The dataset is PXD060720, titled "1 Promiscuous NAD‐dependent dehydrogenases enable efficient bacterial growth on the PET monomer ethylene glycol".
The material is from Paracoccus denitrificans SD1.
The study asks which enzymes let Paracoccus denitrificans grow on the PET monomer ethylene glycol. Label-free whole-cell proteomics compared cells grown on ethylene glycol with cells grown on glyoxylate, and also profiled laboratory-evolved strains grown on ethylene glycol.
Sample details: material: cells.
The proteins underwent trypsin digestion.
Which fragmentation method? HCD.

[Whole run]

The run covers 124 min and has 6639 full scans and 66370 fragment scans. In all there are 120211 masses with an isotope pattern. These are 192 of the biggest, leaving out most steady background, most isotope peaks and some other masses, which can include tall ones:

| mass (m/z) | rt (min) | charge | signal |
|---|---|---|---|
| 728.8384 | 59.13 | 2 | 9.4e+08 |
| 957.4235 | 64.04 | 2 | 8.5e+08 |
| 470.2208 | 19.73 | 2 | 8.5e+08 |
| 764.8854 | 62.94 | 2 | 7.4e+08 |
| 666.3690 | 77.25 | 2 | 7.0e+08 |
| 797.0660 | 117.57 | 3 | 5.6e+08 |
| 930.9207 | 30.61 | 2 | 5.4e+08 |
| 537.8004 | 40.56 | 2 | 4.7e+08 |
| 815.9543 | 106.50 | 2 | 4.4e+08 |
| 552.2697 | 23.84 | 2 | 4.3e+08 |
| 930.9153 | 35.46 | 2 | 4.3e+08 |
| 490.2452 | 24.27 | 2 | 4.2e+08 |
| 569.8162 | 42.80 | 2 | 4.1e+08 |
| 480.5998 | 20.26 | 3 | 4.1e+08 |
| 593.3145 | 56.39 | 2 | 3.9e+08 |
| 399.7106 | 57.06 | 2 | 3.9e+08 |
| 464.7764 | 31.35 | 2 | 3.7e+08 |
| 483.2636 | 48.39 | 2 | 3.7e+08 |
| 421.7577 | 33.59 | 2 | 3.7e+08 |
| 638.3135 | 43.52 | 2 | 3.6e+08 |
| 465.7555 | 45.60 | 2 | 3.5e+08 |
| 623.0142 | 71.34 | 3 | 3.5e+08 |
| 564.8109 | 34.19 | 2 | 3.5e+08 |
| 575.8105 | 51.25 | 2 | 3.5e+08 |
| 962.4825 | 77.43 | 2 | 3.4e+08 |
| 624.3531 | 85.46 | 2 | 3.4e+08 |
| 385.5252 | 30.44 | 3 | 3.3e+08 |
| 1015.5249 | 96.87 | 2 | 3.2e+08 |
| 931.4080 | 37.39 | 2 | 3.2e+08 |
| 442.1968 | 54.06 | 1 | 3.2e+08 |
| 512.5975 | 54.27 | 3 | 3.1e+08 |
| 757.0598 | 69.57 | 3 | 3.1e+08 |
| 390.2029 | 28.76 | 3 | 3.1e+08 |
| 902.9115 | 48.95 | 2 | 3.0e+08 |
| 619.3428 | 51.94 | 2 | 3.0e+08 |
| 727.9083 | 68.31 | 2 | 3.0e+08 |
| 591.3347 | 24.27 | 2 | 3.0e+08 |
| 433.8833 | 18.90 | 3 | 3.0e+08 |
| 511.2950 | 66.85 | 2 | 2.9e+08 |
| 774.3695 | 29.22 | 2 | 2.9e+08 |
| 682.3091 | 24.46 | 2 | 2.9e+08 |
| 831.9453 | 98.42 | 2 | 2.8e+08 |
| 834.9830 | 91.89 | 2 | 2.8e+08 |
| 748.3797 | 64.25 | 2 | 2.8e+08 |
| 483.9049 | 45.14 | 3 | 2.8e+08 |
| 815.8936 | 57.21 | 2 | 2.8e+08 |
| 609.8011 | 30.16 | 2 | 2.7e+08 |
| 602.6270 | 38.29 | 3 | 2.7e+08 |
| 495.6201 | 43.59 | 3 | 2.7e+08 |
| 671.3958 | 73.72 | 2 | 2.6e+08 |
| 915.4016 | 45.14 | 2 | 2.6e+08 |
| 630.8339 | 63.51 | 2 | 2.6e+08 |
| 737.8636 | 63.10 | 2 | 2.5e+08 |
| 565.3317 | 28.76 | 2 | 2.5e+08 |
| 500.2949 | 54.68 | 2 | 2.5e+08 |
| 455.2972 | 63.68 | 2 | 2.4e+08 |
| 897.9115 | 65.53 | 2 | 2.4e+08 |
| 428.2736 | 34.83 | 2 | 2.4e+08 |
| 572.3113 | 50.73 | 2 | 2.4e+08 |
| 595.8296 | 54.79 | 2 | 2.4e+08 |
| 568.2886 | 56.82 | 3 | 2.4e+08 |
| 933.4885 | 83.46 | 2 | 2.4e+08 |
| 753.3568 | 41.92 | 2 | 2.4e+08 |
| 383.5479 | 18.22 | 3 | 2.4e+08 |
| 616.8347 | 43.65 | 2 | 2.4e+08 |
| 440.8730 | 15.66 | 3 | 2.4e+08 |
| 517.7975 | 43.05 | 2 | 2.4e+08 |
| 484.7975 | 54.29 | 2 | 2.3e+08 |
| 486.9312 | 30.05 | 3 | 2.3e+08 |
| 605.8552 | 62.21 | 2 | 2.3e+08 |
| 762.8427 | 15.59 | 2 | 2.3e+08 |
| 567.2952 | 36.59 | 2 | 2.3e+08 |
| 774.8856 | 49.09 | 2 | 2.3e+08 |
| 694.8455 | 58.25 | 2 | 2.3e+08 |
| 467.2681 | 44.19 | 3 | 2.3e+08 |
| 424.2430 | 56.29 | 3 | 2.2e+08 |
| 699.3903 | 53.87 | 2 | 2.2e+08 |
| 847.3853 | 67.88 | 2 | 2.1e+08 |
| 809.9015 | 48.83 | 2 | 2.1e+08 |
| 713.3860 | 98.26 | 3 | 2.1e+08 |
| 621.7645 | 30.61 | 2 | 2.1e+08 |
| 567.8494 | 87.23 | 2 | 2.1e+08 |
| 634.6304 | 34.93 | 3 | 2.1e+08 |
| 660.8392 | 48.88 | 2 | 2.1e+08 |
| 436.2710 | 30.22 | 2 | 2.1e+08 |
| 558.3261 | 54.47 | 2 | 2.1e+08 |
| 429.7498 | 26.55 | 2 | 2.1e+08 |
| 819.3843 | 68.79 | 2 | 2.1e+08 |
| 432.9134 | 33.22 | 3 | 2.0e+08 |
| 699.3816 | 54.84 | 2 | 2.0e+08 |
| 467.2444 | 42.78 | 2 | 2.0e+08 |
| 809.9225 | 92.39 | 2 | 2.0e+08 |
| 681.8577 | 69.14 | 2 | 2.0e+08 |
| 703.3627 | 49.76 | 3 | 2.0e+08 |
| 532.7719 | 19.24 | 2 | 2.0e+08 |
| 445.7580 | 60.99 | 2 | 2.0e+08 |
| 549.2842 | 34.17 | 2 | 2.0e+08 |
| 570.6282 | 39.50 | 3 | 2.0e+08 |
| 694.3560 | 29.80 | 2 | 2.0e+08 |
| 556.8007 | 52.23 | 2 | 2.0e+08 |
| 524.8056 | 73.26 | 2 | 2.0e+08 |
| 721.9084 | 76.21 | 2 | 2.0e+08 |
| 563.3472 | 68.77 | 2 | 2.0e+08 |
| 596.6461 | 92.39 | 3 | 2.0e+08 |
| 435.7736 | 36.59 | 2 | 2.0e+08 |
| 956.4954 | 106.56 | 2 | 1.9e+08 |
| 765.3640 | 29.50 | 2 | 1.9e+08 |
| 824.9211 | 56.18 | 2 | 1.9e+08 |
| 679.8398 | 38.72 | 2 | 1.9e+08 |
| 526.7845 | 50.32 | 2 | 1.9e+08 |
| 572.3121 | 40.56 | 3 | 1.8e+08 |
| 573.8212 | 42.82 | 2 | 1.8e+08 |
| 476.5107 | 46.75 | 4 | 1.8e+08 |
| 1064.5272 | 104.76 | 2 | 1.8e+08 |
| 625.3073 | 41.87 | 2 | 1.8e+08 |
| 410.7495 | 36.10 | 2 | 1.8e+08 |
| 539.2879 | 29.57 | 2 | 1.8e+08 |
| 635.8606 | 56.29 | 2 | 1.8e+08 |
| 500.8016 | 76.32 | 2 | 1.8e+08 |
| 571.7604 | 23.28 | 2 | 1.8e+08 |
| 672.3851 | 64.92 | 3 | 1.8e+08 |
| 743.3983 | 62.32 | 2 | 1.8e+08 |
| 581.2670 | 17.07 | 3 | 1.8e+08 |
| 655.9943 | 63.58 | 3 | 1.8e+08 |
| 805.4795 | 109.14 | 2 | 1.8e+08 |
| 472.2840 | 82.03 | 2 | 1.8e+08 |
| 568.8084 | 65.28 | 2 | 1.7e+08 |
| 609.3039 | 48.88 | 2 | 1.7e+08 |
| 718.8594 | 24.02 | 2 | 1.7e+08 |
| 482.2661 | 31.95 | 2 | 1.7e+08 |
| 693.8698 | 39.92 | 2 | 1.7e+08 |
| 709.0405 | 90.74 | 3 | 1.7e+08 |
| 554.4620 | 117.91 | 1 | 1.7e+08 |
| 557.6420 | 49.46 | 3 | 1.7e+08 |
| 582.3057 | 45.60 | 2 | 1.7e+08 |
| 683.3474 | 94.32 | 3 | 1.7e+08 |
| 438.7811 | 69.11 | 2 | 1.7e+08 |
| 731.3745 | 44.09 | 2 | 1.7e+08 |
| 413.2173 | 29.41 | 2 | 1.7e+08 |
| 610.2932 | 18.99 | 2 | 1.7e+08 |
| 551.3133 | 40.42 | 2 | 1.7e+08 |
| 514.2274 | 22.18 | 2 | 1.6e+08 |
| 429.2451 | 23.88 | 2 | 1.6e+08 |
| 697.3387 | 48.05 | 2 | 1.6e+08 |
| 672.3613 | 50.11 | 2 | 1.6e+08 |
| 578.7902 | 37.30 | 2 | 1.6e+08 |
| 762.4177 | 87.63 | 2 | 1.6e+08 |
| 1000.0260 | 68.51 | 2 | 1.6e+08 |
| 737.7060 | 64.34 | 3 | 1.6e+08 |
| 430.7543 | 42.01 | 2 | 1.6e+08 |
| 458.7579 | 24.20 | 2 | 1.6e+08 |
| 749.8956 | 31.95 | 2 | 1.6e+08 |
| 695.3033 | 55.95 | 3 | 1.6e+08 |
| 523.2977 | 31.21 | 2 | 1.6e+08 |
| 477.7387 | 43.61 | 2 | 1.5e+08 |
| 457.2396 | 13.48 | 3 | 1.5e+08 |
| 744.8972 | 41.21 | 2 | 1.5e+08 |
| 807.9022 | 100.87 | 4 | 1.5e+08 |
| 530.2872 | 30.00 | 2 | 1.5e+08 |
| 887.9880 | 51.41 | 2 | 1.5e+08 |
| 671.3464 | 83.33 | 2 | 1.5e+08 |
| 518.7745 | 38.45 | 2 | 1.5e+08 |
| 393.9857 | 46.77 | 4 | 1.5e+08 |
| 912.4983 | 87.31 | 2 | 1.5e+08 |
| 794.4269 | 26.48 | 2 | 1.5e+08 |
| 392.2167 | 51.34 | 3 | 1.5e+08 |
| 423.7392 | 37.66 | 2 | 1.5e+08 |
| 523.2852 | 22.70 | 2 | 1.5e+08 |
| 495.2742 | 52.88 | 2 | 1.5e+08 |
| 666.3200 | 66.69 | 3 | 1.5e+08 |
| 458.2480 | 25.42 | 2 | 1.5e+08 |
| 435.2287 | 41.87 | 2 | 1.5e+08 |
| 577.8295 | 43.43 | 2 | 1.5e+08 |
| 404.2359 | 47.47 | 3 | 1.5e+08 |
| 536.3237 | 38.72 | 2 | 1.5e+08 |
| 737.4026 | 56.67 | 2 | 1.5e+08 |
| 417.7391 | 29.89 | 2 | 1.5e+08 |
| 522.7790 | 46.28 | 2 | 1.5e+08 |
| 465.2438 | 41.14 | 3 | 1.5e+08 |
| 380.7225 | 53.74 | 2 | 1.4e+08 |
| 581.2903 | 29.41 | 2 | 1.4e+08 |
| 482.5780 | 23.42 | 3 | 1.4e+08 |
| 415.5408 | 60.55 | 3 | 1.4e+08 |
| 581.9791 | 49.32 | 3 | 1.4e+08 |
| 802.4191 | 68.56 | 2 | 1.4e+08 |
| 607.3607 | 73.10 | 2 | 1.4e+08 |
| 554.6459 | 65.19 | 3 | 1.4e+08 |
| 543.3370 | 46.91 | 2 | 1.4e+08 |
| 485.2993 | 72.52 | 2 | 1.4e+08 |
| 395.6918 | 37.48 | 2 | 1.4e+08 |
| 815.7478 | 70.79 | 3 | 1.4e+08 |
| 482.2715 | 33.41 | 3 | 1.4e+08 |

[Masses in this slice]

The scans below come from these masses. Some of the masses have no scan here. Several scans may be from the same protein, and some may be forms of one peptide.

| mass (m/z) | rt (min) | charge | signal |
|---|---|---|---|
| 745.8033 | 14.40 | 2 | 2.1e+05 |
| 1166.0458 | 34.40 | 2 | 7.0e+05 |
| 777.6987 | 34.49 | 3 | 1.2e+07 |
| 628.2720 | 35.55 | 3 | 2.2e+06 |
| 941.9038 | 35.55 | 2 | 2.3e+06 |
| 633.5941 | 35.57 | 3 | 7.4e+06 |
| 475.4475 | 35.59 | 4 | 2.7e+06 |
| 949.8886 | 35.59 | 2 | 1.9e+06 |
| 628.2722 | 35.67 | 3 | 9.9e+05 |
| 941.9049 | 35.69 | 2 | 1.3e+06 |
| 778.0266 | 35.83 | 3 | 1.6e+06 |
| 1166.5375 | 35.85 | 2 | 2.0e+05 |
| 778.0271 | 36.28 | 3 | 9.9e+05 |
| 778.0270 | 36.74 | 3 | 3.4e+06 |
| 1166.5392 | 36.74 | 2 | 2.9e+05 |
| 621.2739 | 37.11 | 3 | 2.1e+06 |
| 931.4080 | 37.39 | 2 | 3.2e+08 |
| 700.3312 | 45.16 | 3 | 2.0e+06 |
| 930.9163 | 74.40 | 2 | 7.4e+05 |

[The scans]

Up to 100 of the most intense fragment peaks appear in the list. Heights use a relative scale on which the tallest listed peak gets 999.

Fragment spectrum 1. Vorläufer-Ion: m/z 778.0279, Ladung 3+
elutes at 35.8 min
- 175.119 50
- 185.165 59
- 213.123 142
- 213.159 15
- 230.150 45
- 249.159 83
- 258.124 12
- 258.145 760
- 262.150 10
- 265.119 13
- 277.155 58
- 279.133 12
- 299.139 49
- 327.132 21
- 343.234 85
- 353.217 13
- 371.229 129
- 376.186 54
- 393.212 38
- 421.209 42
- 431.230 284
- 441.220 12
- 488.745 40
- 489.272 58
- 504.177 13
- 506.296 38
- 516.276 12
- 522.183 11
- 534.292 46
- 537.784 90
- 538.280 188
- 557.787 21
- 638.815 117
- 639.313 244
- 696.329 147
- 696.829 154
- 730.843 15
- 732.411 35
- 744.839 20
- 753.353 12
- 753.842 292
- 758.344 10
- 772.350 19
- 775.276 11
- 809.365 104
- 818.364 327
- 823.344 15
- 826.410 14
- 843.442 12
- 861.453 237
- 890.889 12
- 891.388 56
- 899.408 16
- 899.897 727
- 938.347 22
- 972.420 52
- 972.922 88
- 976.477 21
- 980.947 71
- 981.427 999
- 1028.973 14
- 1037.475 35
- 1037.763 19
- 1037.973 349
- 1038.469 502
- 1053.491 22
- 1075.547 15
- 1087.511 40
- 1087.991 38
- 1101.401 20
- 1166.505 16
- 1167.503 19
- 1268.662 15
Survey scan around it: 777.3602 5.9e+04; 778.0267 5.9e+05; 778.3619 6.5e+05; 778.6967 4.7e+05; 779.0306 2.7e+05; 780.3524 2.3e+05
Labelled peaks:
175.119,y1
262.150,y2
489.272,y4
732.411,y6
861.453,y7
431.230,y7²⁺
976.477,y8
488.745,y8²⁺
1075.547,y9
538.280,y9²⁺
639.313,y11²⁺
696.829,y12²⁺
753.842,y13²⁺
818.364,y14²⁺
899.897,y15²⁺
981.427,y16²⁺
1037.973,y17²⁺
1087.511,y18²⁺
258.145,b3
371.229,b4
534.292,b5
826.410,b7
843.442,y7-H2O
744.839,y13-H2O²⁺
809.365,y14-H2O²⁺
890.889,y15-H2O²⁺
891.388,y15-NH3²⁺
972.420,y16-H2O²⁺
972.922,y16-NH3²⁺
1028.973,y17-H2O²⁺
353.217,b4-H2O
516.276,b5-H2O
230.150,a3
343.234,a4
506.296,a5
772.350,precursor-NH3³⁺
185.165,VI-CO internal
213.159,VI internal
249.159,IY-CO internal
277.155,IY internal
299.139,YY-CO internal
327.132,YY internal
522.183,YEND internal
1038.469,y17²⁺ isotope
Sequences that fit:
#1 TGVIYYENDSDVN(+0.98)ESRVQSR - 99%

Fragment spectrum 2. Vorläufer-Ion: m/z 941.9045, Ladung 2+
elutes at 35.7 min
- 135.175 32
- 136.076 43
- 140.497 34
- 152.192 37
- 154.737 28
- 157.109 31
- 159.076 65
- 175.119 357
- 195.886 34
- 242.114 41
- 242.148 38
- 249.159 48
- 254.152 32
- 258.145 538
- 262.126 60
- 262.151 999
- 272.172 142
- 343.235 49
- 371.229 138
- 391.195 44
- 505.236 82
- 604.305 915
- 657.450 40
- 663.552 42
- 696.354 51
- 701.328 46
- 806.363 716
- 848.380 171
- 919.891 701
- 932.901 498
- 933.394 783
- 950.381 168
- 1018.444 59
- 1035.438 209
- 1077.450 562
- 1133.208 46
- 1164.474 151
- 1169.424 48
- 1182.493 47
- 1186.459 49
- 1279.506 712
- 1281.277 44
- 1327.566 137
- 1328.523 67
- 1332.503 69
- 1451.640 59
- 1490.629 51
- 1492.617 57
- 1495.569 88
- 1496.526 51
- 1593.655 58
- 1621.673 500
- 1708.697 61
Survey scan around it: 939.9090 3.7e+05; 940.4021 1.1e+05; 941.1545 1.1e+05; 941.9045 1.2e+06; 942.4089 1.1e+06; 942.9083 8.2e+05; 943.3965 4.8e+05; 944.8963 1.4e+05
Against scan 1, the neutral mass is about 449.27 Da lighter. Shared peaks include that scan's b3, b4, y1 and y2.
Labelled peaks:
175.119,y1
262.151,y2
391.195,y3
505.236,y4
604.305,y5
806.363,y7
1035.438,y9
1186.459,y10
159.076,b2
258.145,b3
371.229,b4
848.380,b7
1077.450,b9
1164.474,b10
1279.506,b11
1492.617,b13
1621.673,b14
1708.697,b15
157.109,y1-H2O
701.328,y6-H2O
1169.424,y10-NH3
1332.503,y11-NH3
1495.569,y12-NH3
343.235,a4
932.901,precursor-H2O²⁺
933.394,precursor-NH3²⁺
136.076,Imm-Y
Sequences that fit:
#1 TGVIYYENDSDVNESR with a sodium ion in place of a proton (+21.982 Da); the site is not settled - 90%

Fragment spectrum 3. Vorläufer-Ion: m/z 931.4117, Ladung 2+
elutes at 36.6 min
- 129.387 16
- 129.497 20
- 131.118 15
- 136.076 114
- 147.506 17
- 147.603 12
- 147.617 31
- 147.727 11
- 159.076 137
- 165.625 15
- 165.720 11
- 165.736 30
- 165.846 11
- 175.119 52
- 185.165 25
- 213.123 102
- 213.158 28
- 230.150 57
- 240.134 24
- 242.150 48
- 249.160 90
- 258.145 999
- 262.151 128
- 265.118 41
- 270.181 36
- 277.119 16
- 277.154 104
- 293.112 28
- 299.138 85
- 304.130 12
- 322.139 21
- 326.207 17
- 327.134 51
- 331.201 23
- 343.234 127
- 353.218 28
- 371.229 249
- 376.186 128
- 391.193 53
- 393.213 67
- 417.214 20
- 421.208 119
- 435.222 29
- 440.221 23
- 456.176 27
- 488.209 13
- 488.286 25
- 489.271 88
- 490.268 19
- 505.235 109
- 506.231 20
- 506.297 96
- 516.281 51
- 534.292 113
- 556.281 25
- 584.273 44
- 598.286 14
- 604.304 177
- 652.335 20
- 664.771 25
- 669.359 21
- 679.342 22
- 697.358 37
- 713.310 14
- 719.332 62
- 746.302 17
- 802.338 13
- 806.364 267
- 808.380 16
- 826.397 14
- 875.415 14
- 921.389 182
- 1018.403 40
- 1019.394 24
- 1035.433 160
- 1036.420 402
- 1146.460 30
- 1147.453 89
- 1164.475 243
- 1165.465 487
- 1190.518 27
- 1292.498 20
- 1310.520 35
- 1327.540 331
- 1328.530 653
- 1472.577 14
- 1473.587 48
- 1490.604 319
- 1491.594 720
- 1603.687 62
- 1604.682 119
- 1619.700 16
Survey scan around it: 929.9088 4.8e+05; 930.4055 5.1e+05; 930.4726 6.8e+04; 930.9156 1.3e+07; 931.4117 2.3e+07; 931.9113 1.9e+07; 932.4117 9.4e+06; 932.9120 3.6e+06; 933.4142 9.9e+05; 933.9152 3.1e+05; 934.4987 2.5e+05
Labelled peaks:
175.119,y1
262.151,y2
391.193,y3
505.235,y4
604.304,y5
719.332,y6
806.364,y7
921.389,y8
1035.433,y9
1164.475,y10
1327.540,y11
1490.604,y12
1603.687,y13
159.076,b2
258.145,b3
371.229,b4
534.292,b5
697.358,b6
826.397,b7
488.209,y4-NH3
1018.403,y9-NH3
1146.460,y10-H2O
1147.453,y10-NH3
1310.520,y11-NH3
1473.587,y12-NH3
240.134,b3-H2O
353.218,b4-H2O
516.281,b5-H2O
679.342,b6-H2O
808.380,b7-H2O
230.150,a3
343.234,a4
506.297,a5
669.359,a6
185.165,VI-CO internal
213.158,VI internal
249.160,IY-CO internal
265.118,YE-CO internal
270.181,GVI internal
277.154,IY internal
293.112,YE internal
299.138,YY-CO internal
327.134,YY internal
440.221,IYY internal
456.176,YYE internal
136.076,Imm-Y
1604.682,y13 isotope
Sequences that fit:
#1 TGVIYYENDSDVNESR picked at isotope +1 - 50%
#2 TGVIYYEN(+0.98)DSDVNESR - 40%
Deamidation and a 13C precursor both add about 1 Da.

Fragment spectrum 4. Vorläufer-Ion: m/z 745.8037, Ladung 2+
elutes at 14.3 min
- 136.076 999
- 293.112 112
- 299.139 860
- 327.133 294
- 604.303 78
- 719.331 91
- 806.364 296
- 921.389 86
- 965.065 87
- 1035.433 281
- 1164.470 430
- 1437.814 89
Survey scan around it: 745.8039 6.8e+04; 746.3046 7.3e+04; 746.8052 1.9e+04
Relative to scan 2, this peptide measures about 392.20 Da lighter. Recurring here: scan 2's y5, y7 and y9.
Labelled peaks:
604.303,y5
719.331,y6
806.364,y7
921.389,y8
1035.433,y9
1164.470,y10
327.133,b2
299.139,a2
293.112,YE internal
136.076,Imm-Y
Sequences that fit:
#1 YYENDSDVNESR - 99%

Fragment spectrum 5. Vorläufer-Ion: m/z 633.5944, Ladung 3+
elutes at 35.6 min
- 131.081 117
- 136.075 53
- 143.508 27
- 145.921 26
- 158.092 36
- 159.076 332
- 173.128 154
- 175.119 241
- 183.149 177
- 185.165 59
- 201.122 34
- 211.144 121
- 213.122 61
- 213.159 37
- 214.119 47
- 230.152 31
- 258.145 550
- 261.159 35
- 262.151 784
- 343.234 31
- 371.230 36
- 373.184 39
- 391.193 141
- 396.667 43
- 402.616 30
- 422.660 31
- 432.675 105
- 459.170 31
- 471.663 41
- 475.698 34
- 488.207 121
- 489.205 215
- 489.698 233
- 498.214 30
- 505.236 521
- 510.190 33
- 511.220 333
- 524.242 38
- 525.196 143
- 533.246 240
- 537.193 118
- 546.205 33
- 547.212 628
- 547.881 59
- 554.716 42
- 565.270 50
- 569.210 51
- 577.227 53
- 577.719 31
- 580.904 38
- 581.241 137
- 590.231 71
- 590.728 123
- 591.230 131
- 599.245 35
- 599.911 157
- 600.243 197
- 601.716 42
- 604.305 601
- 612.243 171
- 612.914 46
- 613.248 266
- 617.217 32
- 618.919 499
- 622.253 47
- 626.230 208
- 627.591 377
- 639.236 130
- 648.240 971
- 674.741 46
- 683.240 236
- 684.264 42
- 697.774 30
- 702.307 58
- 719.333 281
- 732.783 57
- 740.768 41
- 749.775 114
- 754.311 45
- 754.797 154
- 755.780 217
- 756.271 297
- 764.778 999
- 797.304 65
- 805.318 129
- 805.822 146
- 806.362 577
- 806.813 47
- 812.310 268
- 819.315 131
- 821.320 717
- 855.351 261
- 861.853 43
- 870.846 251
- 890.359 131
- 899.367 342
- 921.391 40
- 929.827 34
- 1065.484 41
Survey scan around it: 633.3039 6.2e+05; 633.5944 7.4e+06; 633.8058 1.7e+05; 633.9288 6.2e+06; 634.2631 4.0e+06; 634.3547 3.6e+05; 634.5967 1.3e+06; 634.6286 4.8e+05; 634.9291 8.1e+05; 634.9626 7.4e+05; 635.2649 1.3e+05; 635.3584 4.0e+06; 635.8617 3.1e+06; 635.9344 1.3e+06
Compared with scan 2, this peptide measures about 15.97 Da heavier. Shared peaks include that scan's b3, b4, y1, y2, y3, y4, y5 and y7.
Labelled peaks:
175.119,y1
262.151,y2
391.193,y3
505.236,y4
604.305,y5
719.333,y6
806.362,y7
921.391,y8
601.716,y10²⁺
683.240,y11²⁺
764.778,y12²⁺
821.320,y13²⁺
547.881,y13³⁺
870.846,y14²⁺
580.904,y14³⁺
899.367,y15²⁺
599.911,y15³⁺
159.076,b2
258.145,b3
371.230,b4
158.092,y1-NH3
373.184,y3-H2O
488.207,y4-NH3
702.307,y6-NH3
755.780,y12-H2O²⁺
756.271,y12-NH3²⁺
812.310,y13-H2O²⁺
861.853,y14-H2O²⁺
890.359,y15-H2O²⁺
131.081,a2
230.152,a3
343.234,a4
627.591,precursor-H2O³⁺
185.165,VI-CO internal
213.159,VI internal
214.119,VN internal
136.075,Imm-Y
600.243,y15³⁺ isotope
Sequences that fit:
#1 TGVIYYENDSDVNESR plus a calcium ion in place of two protons (+37.947 Da), site not determined - 90%

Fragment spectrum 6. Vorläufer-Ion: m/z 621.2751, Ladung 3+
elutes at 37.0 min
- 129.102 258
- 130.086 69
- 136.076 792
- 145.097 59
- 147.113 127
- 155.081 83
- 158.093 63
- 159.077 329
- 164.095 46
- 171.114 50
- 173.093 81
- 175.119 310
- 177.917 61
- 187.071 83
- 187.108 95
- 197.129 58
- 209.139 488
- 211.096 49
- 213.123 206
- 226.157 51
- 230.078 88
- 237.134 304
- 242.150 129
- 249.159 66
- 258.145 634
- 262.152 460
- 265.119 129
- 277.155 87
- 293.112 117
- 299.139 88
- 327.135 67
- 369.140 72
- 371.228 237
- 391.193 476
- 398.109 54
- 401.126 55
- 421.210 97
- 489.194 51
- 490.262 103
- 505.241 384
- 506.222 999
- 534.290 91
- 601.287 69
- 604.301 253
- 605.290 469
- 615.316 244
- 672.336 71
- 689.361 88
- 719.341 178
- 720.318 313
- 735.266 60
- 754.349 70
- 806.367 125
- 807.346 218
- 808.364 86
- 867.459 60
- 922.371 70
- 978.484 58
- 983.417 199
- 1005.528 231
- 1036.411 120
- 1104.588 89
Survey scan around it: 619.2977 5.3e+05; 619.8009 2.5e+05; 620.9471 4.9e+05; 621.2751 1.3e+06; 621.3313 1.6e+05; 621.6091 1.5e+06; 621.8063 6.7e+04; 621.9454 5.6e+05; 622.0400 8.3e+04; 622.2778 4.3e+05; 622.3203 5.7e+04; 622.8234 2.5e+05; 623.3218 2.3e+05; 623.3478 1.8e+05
Compared with scan 1, the neutral mass is about 470.26 Da lighter. Shared peaks include that scan's b3, b4, b5, y1 and y2. Moved by the same mass: that scan's y7 to 391.193 (y3 here), y8 to 506.222 (y4 here), y9 to 605.290 (y5 here).
Labelled peaks:
175.119,y1
262.152,y2
391.193,y3
506.222,y4
605.290,y5
720.318,y6
807.346,y7
922.371,y8
1036.411,y9
159.077,b2
258.145,b3
371.228,b4
534.290,b5
158.093,y1-NH3
489.194,y4-NH3
230.078,ND internal
249.159,IY-CO internal
265.119,YE-CO internal
277.155,IY internal
293.112,YE internal
299.139,YY-CO internal
327.135,YY internal
136.076,Imm-Y
Sequences that fit:
#1 TGVIYYENDSDVN(+0.98)ESR - 99%

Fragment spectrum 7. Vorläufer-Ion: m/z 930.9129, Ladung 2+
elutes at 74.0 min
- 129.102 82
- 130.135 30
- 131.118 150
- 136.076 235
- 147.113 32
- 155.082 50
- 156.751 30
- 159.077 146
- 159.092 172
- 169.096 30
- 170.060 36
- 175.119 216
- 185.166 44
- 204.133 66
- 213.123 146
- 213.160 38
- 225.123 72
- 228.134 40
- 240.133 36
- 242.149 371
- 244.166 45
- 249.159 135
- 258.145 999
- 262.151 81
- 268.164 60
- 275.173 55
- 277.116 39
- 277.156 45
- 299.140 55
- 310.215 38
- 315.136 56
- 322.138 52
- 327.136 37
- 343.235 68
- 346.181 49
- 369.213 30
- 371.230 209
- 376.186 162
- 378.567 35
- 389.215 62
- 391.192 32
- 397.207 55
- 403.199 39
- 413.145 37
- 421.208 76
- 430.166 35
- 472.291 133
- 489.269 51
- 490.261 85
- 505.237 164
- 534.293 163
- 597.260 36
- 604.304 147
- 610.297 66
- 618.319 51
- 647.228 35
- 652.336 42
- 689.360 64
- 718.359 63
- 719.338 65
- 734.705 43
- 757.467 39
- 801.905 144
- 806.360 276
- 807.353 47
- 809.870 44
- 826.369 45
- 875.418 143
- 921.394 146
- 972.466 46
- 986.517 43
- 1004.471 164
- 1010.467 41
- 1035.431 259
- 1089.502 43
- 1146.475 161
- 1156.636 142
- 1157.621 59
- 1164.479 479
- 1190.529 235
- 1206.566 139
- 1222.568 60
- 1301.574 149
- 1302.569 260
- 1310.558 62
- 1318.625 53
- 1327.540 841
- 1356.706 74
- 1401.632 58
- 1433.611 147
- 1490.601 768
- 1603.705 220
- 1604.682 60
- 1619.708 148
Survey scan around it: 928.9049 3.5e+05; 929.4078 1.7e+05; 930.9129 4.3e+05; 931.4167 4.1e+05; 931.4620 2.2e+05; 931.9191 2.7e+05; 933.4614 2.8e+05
Against scan 6, the neutral mass is about 0.99 Da lighter. Shared peaks include that scan's b2, b3, b4, b5, y1, y2 and y3. Moved by the same mass: scan 6's y4 to 505.237, y5 to 604.304, y6 to 719.338, y7 to 806.360, y8 to 921.394.
Labelled peaks:
175.119,y1
262.151,y2
391.192,y3
505.237,y4
604.304,y5
719.338,y6
806.360,y7
921.394,y8
1035.431,y9
1164.479,y10
1327.540,y11
1490.601,y12
1603.705,y13
159.077,b2
258.145,b3
371.230,b4
534.293,b5
1146.475,y10-H2O
240.133,b3-H2O
343.235,a4
185.166,VI-CO internal
213.160,VI internal
249.159,IY-CO internal
277.156,IY internal
299.140,YY-CO internal
327.136,YY internal
136.076,Imm-Y
Sequences that fit:
#1 TGVIYYENDSDVNESR - 99%

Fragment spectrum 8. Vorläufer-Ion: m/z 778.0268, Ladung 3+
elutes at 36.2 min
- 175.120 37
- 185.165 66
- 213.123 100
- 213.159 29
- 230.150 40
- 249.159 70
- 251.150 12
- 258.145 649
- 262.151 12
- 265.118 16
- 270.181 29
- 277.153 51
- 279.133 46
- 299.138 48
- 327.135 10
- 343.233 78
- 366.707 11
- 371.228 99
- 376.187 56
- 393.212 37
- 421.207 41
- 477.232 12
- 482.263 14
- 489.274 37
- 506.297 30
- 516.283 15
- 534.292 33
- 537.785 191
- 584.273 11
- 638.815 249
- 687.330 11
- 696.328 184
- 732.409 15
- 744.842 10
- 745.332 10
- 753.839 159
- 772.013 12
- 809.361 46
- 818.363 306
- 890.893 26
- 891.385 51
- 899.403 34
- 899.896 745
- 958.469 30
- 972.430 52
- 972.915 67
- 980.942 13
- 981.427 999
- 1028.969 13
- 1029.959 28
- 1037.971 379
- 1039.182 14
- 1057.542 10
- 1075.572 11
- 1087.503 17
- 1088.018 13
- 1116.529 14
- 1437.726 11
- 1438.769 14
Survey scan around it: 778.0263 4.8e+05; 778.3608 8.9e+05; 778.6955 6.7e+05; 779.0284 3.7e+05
Same precursor as scan 1 and at about the same time. A modification may sit on another residue here, which would move the fragments between the two sites. Shared peaks include that scan's y4, y6, y13²⁺, y14²⁺, y15²⁺, y16²⁺, y17²⁺ and y18²⁺.
Labelled peaks:
175.120,y1
262.151,y2
489.274,y4
732.409,y6
366.707,y6²⁺
537.785,y9²⁺
638.815,y11²⁺
696.328,y12²⁺
753.839,y13²⁺
818.363,y14²⁺
899.896,y15²⁺
981.427,y16²⁺
1037.971,y17²⁺
1087.503,y18²⁺
258.145,b3
371.228,b4
534.292,b5
958.469,y8-NH3
1057.542,y9-NH3
687.330,y12-H2O²⁺
744.842,y13-H2O²⁺
745.332,y13-NH3²⁺
809.361,y14-H2O²⁺
890.893,y15-H2O²⁺
891.385,y15-NH3²⁺
972.430,y16-H2O²⁺
972.915,y16-NH3²⁺
1028.969,y17-H2O²⁺
516.283,b5-H2O
230.150,a3
343.233,a4
506.297,a5
185.165,VI-CO internal
213.159,VI internal
249.159,IY-CO internal
270.181,GVI internal
277.153,IY internal
299.138,YY-CO internal
327.135,YY internal
Sequences that fit:
#1 TGVIYYEN(+0.98)DSDVNESRVQSR - 99%

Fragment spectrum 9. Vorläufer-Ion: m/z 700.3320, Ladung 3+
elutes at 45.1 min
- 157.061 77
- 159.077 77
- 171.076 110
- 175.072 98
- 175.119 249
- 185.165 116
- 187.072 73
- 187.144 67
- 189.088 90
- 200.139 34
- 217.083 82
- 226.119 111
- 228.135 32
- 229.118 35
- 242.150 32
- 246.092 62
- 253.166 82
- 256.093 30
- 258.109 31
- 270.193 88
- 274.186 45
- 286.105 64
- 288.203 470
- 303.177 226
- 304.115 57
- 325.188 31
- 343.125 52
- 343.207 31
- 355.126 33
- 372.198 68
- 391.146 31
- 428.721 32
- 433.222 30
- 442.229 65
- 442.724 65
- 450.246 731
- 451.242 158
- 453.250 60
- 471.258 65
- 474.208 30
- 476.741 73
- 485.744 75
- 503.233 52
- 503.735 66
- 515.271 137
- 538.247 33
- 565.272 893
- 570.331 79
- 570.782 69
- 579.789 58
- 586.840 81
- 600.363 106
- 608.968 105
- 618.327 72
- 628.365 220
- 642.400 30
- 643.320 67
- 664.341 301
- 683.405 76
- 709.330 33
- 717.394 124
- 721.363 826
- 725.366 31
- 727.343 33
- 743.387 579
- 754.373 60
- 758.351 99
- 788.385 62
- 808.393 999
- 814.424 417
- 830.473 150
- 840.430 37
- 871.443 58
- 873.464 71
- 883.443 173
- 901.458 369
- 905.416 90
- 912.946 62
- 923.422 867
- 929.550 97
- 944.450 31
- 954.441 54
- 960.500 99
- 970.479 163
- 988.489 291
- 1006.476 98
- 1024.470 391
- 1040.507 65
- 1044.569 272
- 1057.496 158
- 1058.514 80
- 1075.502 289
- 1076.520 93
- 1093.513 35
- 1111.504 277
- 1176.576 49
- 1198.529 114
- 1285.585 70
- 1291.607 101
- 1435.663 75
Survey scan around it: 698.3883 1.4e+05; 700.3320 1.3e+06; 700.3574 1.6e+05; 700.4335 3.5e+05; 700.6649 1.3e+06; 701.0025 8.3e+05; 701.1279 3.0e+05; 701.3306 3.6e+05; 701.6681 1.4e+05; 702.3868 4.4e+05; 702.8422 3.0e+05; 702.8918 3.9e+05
Labelled peaks:
175.119,y1
303.177,y3
450.246,y4
565.272,y5
664.341,y6
721.363,y7
808.393,y8
923.422,y9
1024.470,y10
1111.504,y11
1198.529,y12
270.193,b2
515.271,b4
628.365,b5
743.387,b6
372.198,b6²⁺
814.424,b7
901.458,b8
988.489,b9
1176.576,b11
1291.607,b12
1435.663,b14
433.222,y4-NH3
905.416,y9-H2O
503.735,y10-H2O²⁺
253.166,b2-NH3
725.366,b6-H2O
883.443,b8-H2O
442.229,b8-H2O²⁺
442.724,b8-NH3²⁺
970.479,b9-H2O
485.744,b9-H2O²⁺
1057.496,b10-H2O
579.789,b11-H2O²⁺
709.330,b14-H2O²⁺
600.363,a5
873.464,a8
960.500,a9
157.061,SS-H2O internal
159.077,AS internal
171.076,ST-H2O internal
175.072,SS internal
187.072,DA internal
189.088,ST internal
217.083,TD internal
229.118,ID internal
246.092,MN internal
286.105,STD-H2O internal
304.115,STD internal
391.146,SSTD internal
Sequences that fit:
#1 LRMNIDASSSTDSGVDFGAR - 99%
Probably mixed in: GGIKDVLVTNEVR/2 at m/z 700.40, with b3 228.135, y2 274.186, b5 471.258, b7 683.405, y6 717.394, y7 830.473, y9 1044.569

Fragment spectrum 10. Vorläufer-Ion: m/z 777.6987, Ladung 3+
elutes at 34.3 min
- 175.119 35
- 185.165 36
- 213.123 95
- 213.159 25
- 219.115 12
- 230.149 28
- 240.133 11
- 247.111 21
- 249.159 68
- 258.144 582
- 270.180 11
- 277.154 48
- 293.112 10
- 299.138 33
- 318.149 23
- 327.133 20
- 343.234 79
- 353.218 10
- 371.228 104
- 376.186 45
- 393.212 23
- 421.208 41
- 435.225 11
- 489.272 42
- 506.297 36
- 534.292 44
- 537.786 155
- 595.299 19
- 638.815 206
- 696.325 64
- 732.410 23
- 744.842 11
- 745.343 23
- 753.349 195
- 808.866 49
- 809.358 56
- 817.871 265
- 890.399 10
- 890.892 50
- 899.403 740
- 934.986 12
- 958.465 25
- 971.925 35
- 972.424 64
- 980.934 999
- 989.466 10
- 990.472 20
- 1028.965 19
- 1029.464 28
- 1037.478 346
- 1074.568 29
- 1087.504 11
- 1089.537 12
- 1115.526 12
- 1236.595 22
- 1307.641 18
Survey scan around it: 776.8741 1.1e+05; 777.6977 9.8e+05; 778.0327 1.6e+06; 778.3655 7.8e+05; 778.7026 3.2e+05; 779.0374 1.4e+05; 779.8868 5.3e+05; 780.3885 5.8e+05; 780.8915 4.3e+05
Relative to scan 8, this peptide measures about 0.98 Da lighter. Shared peaks include that scan's b3, b4, b5, y1, y6, y9²⁺, y11²⁺ and y12²⁺. Shifted by that mass, divided by the ion's charge: that scan's y13²⁺ to 753.349, y14²⁺ to 817.871, y15²⁺ to 899.403, y16²⁺ to 980.934, y17²⁺ to 1037.478.
Labelled peaks:
175.119,y1
732.410,y6
1074.568,y9
537.786,y9²⁺
595.299,y10²⁺
638.815,y11²⁺
696.325,y12²⁺
753.349,y13²⁺
817.871,y14²⁺
899.403,y15²⁺
980.934,y16²⁺
1037.478,y17²⁺
1115.526,y19²⁺
258.144,b3
371.228,b4
534.292,b5
958.465,y8-NH3
744.842,y13-NH3²⁺
808.866,y14-H2O²⁺
809.358,y14-NH3²⁺
890.399,y15-H2O²⁺
890.892,y15-NH3²⁺
971.925,y16-H2O²⁺
972.424,y16-NH3²⁺
1028.965,y17-NH3²⁺
240.133,b3-H2O
353.218,b4-H2O
230.149,a3
343.234,a4
506.297,a5
185.165,VI-CO internal
213.159,VI internal
249.159,IY-CO internal
270.180,GVI internal
277.154,IY internal
293.112,YE internal
299.138,YY-CO internal
327.133,YY internal
1029.464,y17-NH3²⁺ isotope
Sequences that fit:
#1 TGVIYYENDSDVNESRVQSR - 99%

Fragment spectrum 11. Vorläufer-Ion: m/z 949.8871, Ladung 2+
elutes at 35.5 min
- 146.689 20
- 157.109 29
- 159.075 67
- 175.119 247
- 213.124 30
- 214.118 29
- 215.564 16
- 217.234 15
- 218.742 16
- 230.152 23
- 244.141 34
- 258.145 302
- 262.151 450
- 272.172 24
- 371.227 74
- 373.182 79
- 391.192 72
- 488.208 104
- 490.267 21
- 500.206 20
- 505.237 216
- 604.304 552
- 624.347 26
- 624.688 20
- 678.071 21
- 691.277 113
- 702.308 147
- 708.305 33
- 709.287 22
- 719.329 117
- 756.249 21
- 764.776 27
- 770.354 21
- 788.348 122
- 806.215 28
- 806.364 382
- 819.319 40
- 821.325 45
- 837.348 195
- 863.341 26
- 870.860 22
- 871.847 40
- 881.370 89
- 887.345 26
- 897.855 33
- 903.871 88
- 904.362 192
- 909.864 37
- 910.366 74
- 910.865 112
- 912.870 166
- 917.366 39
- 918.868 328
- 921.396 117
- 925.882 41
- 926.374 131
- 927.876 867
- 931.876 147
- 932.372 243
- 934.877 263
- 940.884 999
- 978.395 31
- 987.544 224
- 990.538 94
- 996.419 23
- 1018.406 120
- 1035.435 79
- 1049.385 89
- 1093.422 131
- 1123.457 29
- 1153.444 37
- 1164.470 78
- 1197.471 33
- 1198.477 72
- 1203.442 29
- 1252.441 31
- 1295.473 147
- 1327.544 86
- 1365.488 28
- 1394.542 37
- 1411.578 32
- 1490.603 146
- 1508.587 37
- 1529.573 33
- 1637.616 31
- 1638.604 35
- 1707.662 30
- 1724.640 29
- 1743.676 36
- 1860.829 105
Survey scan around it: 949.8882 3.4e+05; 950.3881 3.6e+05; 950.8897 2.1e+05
The same neutral mass as scan 5, at another charge and at about the same time. Recurring here: that scan's y4, y5, y6, y7, y8, y12²⁺, y13²⁺ and y14²⁺.
Labelled peaks:
175.119,y1
262.151,y2
391.192,y3
505.237,y4
604.304,y5
719.329,y6
806.364,y7
921.396,y8
1035.435,y9
1365.488,y11
764.776,y12²⁺
821.325,y13²⁺
870.860,y14²⁺
159.075,b2
258.145,b3
371.227,b4
978.395,b8
1093.422,b9
1295.473,b11
1394.542,b12
1508.587,b13
1637.616,b14
1724.640,b15
157.109,y1-H2O
244.141,y2-H2O
373.182,y3-H2O
488.208,y4-NH3
702.308,y6-NH3
788.348,y7-H2O
904.362,y8-NH3
1018.406,y9-NH3
1490.603,b13-H2O
1707.662,b15-NH3
230.152,a3
940.884,precursor-H2O²⁺
214.118,VN internal
Sequences that fit:
#1 TGVIYYENDSDVNESR + a calcium ion in place of two protons (+37.947 Da) (site open) - 90%

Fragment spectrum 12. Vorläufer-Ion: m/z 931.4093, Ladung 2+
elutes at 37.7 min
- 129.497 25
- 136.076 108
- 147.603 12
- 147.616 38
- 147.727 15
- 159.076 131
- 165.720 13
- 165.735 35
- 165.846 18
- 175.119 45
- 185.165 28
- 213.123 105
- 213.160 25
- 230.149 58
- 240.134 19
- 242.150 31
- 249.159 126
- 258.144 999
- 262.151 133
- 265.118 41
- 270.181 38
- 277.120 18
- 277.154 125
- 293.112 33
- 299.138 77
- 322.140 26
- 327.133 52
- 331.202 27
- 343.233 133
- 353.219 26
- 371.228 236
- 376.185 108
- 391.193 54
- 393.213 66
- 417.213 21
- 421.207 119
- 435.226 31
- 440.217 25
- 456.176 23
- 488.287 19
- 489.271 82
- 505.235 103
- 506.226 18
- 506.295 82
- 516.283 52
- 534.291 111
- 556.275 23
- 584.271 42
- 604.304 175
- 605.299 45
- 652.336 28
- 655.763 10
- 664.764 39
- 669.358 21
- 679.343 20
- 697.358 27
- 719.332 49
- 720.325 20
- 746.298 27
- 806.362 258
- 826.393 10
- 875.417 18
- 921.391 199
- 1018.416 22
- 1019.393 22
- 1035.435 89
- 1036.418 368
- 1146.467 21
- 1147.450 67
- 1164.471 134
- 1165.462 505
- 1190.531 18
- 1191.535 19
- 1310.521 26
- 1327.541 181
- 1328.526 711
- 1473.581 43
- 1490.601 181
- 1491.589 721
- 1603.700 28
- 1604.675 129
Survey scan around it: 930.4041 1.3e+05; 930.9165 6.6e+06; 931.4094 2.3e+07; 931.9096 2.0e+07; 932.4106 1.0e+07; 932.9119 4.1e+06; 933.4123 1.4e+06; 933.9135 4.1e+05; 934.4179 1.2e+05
The same neutral mass as scan 6, at another charge. A modification may sit on another residue here, which would move the fragments between the two sites. Recurring here: that scan's b2, b3, b4, b5, y1, y2, y3 and y9.
Labelled peaks:
175.119,y1
262.151,y2
391.193,y3
505.235,y4
604.304,y5
719.332,y6
806.362,y7
921.391,y8
1036.418,y9
1165.462,y10
1328.526,y11
664.764,y11²⁺
1491.589,y12
746.298,y12²⁺
1604.675,y13
159.076,b2
258.144,b3
371.228,b4
534.291,b5
697.358,b6
826.393,b7
1018.416,y9-H2O
1019.393,y9-NH3
1147.450,y10-H2O
1310.521,y11-H2O
655.763,y11-H2O²⁺
1473.581,y12-H2O
240.134,b3-H2O
353.219,b4-H2O
516.283,b5-H2O
679.343,b6-H2O
230.149,a3
343.233,a4
506.295,a5
669.358,a6
185.165,VI-CO internal
213.160,VI internal
249.159,IY-CO internal
265.118,YE-CO internal
270.181,GVI internal
277.154,IY internal
293.112,YE internal
299.138,YY-CO internal
327.133,YY internal
440.217,IYY internal
456.176,YYE internal
136.076,Imm-Y
Sequences that fit:
#1 TGVIYYEN(+0.98)DSDVNESR - 99%

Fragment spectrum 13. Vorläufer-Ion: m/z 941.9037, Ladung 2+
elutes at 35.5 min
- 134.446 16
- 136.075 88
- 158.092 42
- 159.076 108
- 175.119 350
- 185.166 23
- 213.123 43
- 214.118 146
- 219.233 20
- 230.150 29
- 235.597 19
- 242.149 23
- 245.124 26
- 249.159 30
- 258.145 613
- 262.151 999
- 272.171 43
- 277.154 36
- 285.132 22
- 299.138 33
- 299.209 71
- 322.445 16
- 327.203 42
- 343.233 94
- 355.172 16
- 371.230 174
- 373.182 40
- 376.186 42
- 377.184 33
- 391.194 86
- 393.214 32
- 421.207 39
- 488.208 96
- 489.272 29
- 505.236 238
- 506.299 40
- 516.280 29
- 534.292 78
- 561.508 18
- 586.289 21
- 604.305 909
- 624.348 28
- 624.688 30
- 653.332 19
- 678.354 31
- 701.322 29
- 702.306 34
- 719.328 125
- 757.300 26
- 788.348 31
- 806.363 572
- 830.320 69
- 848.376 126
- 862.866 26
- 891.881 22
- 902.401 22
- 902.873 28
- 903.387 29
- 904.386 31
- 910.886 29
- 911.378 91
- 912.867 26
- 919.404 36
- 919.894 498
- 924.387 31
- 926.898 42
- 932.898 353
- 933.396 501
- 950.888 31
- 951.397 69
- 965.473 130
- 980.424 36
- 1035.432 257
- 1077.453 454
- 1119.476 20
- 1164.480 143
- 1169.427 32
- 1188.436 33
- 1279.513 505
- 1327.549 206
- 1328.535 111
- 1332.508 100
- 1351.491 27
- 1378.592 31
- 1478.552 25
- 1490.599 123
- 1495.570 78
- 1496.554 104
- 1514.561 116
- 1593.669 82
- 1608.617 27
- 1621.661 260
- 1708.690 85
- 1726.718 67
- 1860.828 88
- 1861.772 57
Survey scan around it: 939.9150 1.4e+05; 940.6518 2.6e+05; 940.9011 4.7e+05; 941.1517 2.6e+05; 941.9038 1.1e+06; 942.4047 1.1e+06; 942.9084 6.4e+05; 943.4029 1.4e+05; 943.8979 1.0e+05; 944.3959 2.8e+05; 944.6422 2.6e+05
The same precursor as scan 2 and at about the same time. Recurring here: scan 2's b15, y1, y2, y3, y4, y5, y7 and y9.
Labelled peaks:
175.119,y1
262.151,y2
391.194,y3
505.236,y4
604.305,y5
719.328,y6
806.363,y7
1035.432,y9
862.866,y14²⁺
159.076,b2
258.145,b3
371.230,b4
534.292,b5
848.376,b7
1077.453,b9
1164.480,b10
1279.513,b11
1621.661,b14
1708.690,b15
158.092,y1-NH3
245.124,y2-NH3
373.182,y3-H2O
488.208,y4-NH3
586.289,y5-H2O
701.322,y6-H2O
702.306,y6-NH3
788.348,y7-H2O
903.387,y8-H2O
1169.427,y10-NH3
1495.570,y12-NH3
516.280,b5-H2O
230.150,a3
343.233,a4
506.299,a5
1593.669,a14
932.898,precursor-H2O²⁺
933.396,precursor-NH3²⁺
214.118,VN internal
249.159,IY-CO internal
277.154,IY internal
136.075,Imm-Y
904.386,y8-H2O isotope
Sequences that fit:
#1 TGVIYYENDSDVNESR with a sodium ion in place of a proton (+21.982 Da) (unlocalised) - 90%

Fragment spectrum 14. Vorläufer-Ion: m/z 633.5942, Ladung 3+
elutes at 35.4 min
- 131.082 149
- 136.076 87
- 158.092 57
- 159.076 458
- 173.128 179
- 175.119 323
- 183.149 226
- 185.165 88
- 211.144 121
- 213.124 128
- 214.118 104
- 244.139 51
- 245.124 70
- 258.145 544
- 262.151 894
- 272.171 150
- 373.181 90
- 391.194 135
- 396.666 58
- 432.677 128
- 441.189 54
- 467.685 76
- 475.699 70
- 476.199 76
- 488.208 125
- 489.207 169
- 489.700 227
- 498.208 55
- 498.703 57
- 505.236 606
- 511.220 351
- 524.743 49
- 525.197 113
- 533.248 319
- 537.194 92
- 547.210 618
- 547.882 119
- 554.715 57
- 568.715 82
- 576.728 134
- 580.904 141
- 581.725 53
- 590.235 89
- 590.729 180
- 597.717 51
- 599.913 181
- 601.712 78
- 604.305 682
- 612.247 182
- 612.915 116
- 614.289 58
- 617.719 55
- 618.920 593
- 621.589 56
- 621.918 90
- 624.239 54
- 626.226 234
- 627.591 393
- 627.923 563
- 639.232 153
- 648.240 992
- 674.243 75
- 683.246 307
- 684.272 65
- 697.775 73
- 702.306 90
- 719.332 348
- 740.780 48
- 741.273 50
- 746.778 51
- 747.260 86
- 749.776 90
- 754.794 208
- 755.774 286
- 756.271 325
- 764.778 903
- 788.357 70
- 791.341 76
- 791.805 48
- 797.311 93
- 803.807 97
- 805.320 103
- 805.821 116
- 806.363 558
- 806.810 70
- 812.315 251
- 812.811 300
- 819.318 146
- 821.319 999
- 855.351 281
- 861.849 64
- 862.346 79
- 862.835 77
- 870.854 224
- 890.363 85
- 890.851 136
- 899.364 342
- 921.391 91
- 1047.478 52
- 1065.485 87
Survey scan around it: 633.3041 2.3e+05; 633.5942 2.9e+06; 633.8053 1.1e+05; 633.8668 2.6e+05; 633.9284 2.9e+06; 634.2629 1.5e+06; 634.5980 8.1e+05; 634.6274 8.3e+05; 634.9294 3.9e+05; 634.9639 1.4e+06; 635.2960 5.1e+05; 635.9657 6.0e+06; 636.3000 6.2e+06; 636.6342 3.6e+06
The same precursor as scan 5 and at about the same time. The peaks in common include that scan's y11²⁺, y12²⁺, y13²⁺, y13³⁺, y14²⁺, y14³⁺, y15²⁺ and y15³⁺.
Labelled peaks:
175.119,y1
262.151,y2
391.194,y3
505.236,y4
604.305,y5
719.332,y6
806.363,y7
921.391,y8
601.712,y10²⁺
683.246,y11²⁺
764.778,y12²⁺
821.319,y13²⁺
547.882,y13³⁺
870.854,y14²⁺
580.904,y14³⁺
899.364,y15²⁺
599.913,y15³⁺
159.076,b2
258.145,b3
158.092,y1-NH3
244.139,y2-H2O
245.124,y2-NH3
373.181,y3-H2O
488.208,y4-NH3
702.306,y6-NH3
788.357,y7-H2O
674.243,y11-H2O²⁺
755.774,y12-H2O²⁺
756.271,y12-NH3²⁺
812.315,y13-H2O²⁺
812.811,y13-NH3²⁺
861.849,y14-H2O²⁺
862.346,y14-NH3²⁺
890.363,y15-H2O²⁺
890.851,y15-NH3²⁺
131.082,a2
627.591,precursor-H2O³⁺
627.923,precursor-NH3³⁺
214.118,VN internal
136.076,Imm-Y
Sequences that fit:
#1 TGVIYYENDSDVNESR + a calcium ion in place of two protons (+37.947 Da) (site open) - 90%

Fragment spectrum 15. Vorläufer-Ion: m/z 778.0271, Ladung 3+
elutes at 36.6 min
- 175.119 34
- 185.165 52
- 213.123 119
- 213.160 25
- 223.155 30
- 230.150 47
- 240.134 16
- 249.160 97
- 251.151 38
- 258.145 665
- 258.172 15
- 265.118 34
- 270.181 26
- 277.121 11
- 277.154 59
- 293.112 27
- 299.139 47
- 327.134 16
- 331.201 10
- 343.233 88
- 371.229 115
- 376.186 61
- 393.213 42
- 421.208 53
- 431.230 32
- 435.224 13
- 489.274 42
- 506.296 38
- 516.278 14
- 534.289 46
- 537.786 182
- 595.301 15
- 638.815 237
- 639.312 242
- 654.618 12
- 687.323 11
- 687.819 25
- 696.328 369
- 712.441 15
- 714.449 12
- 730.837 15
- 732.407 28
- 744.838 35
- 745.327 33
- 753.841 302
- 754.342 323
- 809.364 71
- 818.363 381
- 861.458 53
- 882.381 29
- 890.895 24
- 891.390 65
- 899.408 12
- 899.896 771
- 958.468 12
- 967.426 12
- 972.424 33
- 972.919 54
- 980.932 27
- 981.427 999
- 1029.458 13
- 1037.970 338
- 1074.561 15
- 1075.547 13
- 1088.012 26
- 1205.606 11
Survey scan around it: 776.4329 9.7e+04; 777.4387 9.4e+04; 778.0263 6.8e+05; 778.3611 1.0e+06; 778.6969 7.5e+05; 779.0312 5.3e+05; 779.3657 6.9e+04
The same precursor as scan 8 and at about the same time. The peaks in common include that scan's y9²⁺, y11²⁺, y12²⁺, y13²⁺, y14²⁺, y15²⁺, y16²⁺ and y17²⁺.
Labelled peaks:
175.119,y1
489.274,y4
732.407,y6
861.458,y7
431.230,y7²⁺
1074.561,y9
537.786,y9²⁺
595.301,y10²⁺
638.815,y11²⁺
696.328,y12²⁺
753.841,y13²⁺
818.363,y14²⁺
899.896,y15²⁺
981.427,y16²⁺
1037.970,y17²⁺
258.145,b3
371.229,b4
534.289,b5
958.468,y8-NH3
687.323,y12-H2O²⁺
687.819,y12-NH3²⁺
744.838,y13-H2O²⁺
745.327,y13-NH3²⁺
809.364,y14-H2O²⁺
890.895,y15-H2O²⁺
891.390,y15-NH3²⁺
972.424,y16-H2O²⁺
972.919,y16-NH3²⁺
1029.458,y17-NH3²⁺
240.134,b3-H2O
516.278,b5-H2O
230.150,a3
343.233,a4
506.296,a5
185.165,VI-CO internal
213.160,VI internal
249.160,IY-CO internal
265.118,YE-CO internal
270.181,GVI internal
277.154,IY internal
293.112,YE internal
299.139,YY-CO internal
327.134,YY internal
639.312,y11²⁺ isotope
754.342,y13²⁺ isotope
Sequences that fit:
#1 TGVIYYEN(+0.98)DSDVNESRVQSR - 99%

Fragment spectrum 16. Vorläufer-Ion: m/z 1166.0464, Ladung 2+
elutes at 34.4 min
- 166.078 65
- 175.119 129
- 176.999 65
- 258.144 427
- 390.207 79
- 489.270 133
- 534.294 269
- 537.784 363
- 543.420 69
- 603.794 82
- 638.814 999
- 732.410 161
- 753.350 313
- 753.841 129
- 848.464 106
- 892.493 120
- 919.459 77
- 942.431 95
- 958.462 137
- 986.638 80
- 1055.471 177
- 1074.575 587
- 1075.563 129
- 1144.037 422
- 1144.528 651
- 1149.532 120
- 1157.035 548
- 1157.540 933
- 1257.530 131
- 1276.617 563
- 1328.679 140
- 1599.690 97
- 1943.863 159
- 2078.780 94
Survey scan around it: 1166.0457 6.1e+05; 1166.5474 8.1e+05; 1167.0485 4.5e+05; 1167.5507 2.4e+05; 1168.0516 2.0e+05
The same neutral mass as scan 10, in a different charge state and at about the same time. Recurring here: that scan's b3, b5, y1, y6, y9, y11²⁺ and y13²⁺.
Labelled peaks:
175.119,y1
390.207,y3
489.270,y4
732.410,y6
1074.575,y9
1276.617,y11
638.814,y11²⁺
753.350,y13²⁺
258.144,b3
534.294,b5
1055.471,b9
1257.530,b11
1599.690,b14
958.462,y8-NH3
1943.863,y16-NH3
1157.035,precursor-H2O²⁺
1157.540,precursor-NH3²⁺
Sequences that fit:
#1 TGVIYYENDSDVNESRVQSR - 90%

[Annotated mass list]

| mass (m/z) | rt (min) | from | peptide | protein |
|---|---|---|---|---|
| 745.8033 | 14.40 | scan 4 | YYENDSDVNESR | Outer membrane porin (A1B5Q3) |
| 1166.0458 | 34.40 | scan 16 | TGVIYYENDSDVNESRVQSR | Outer membrane porin (A1B5Q3) |
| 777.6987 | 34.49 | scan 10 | TGVIYYENDSDVNESRVQSR | Outer membrane porin (A1B5Q3) |
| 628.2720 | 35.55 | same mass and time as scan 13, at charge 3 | TGVIYYENDSDVNESR with a sodium ion in place of a proton (+21.982 Da); the site is not settled | Outer membrane porin (A1B5Q3) |
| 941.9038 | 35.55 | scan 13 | TGVIYYENDSDVNESR, carrying a sodium ion in place of a proton (+21.982 Da) at an undetermined site | Outer membrane porin (A1B5Q3) |
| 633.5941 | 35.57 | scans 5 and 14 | TGVIYYENDSDVNESR with a calcium ion in place of two protons (+37.947 Da) (unlocalised) | Outer membrane porin (A1B5Q3) |
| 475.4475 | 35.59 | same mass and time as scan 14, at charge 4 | TGVIYYENDSDVNESR and a calcium ion in place of two protons (+37.947 Da), position not fixed by the fragments | Outer membrane porin (A1B5Q3) |
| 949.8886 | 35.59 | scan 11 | TGVIYYENDSDVNESR plus a calcium ion in place of two protons (+37.947 Da), site not determined | Outer membrane porin (A1B5Q3) |
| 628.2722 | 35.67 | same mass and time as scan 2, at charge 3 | TGVIYYENDSDVNESR, carrying a sodium ion in place of a proton (+21.982 Da) at an undetermined site | Outer membrane porin (A1B5Q3) |
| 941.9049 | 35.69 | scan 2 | TGVIYYENDSDVNESR with a sodium ion in place of a proton (+21.982 Da); the site is not settled | Outer membrane porin (A1B5Q3) |
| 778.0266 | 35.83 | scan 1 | TGVIYYENDSDVN(+0.98)ESRVQSR | Outer membrane porin (A1B5Q3) |
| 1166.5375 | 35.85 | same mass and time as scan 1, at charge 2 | TGVIYYENDSDVN(+0.98)ESRVQSR | Outer membrane porin (A1B5Q3) |
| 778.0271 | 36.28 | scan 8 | TGVIYYEN(+0.98)DSDVNESRVQSR | Outer membrane porin (A1B5Q3) |
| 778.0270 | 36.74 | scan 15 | TGVIYYEN(+0.98)DSDVNESRVQSR | Outer membrane porin (A1B5Q3) |
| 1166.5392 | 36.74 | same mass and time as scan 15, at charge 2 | TGVIYYEN(+0.98)DSDVNESRVQSR | Outer membrane porin (A1B5Q3) |
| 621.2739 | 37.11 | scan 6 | TGVIYYENDSDVN(+0.98)ESR | Outer membrane porin (A1B5Q3) |
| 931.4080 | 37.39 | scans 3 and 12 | TGVIYYEN(+0.98)DSDVNESR | Outer membrane porin (A1B5Q3) |
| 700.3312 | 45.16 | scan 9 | LRMNIDASSSTDSGVDFGAR | Outer membrane porin (A1B5Q3) |
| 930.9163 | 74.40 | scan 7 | TGVIYYENDSDVNESR | Outer membrane porin (A1B5Q3) |

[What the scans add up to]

- Scans 1, 2, 3, 4, 5, 6, 7, 8, 9, 10, 11, 12, 13, 14, 15 and 16: 4 peptides of Outer membrane porin (Pden_2763, A1B5Q3). These scans cover residues 76-115 of its 373 residues.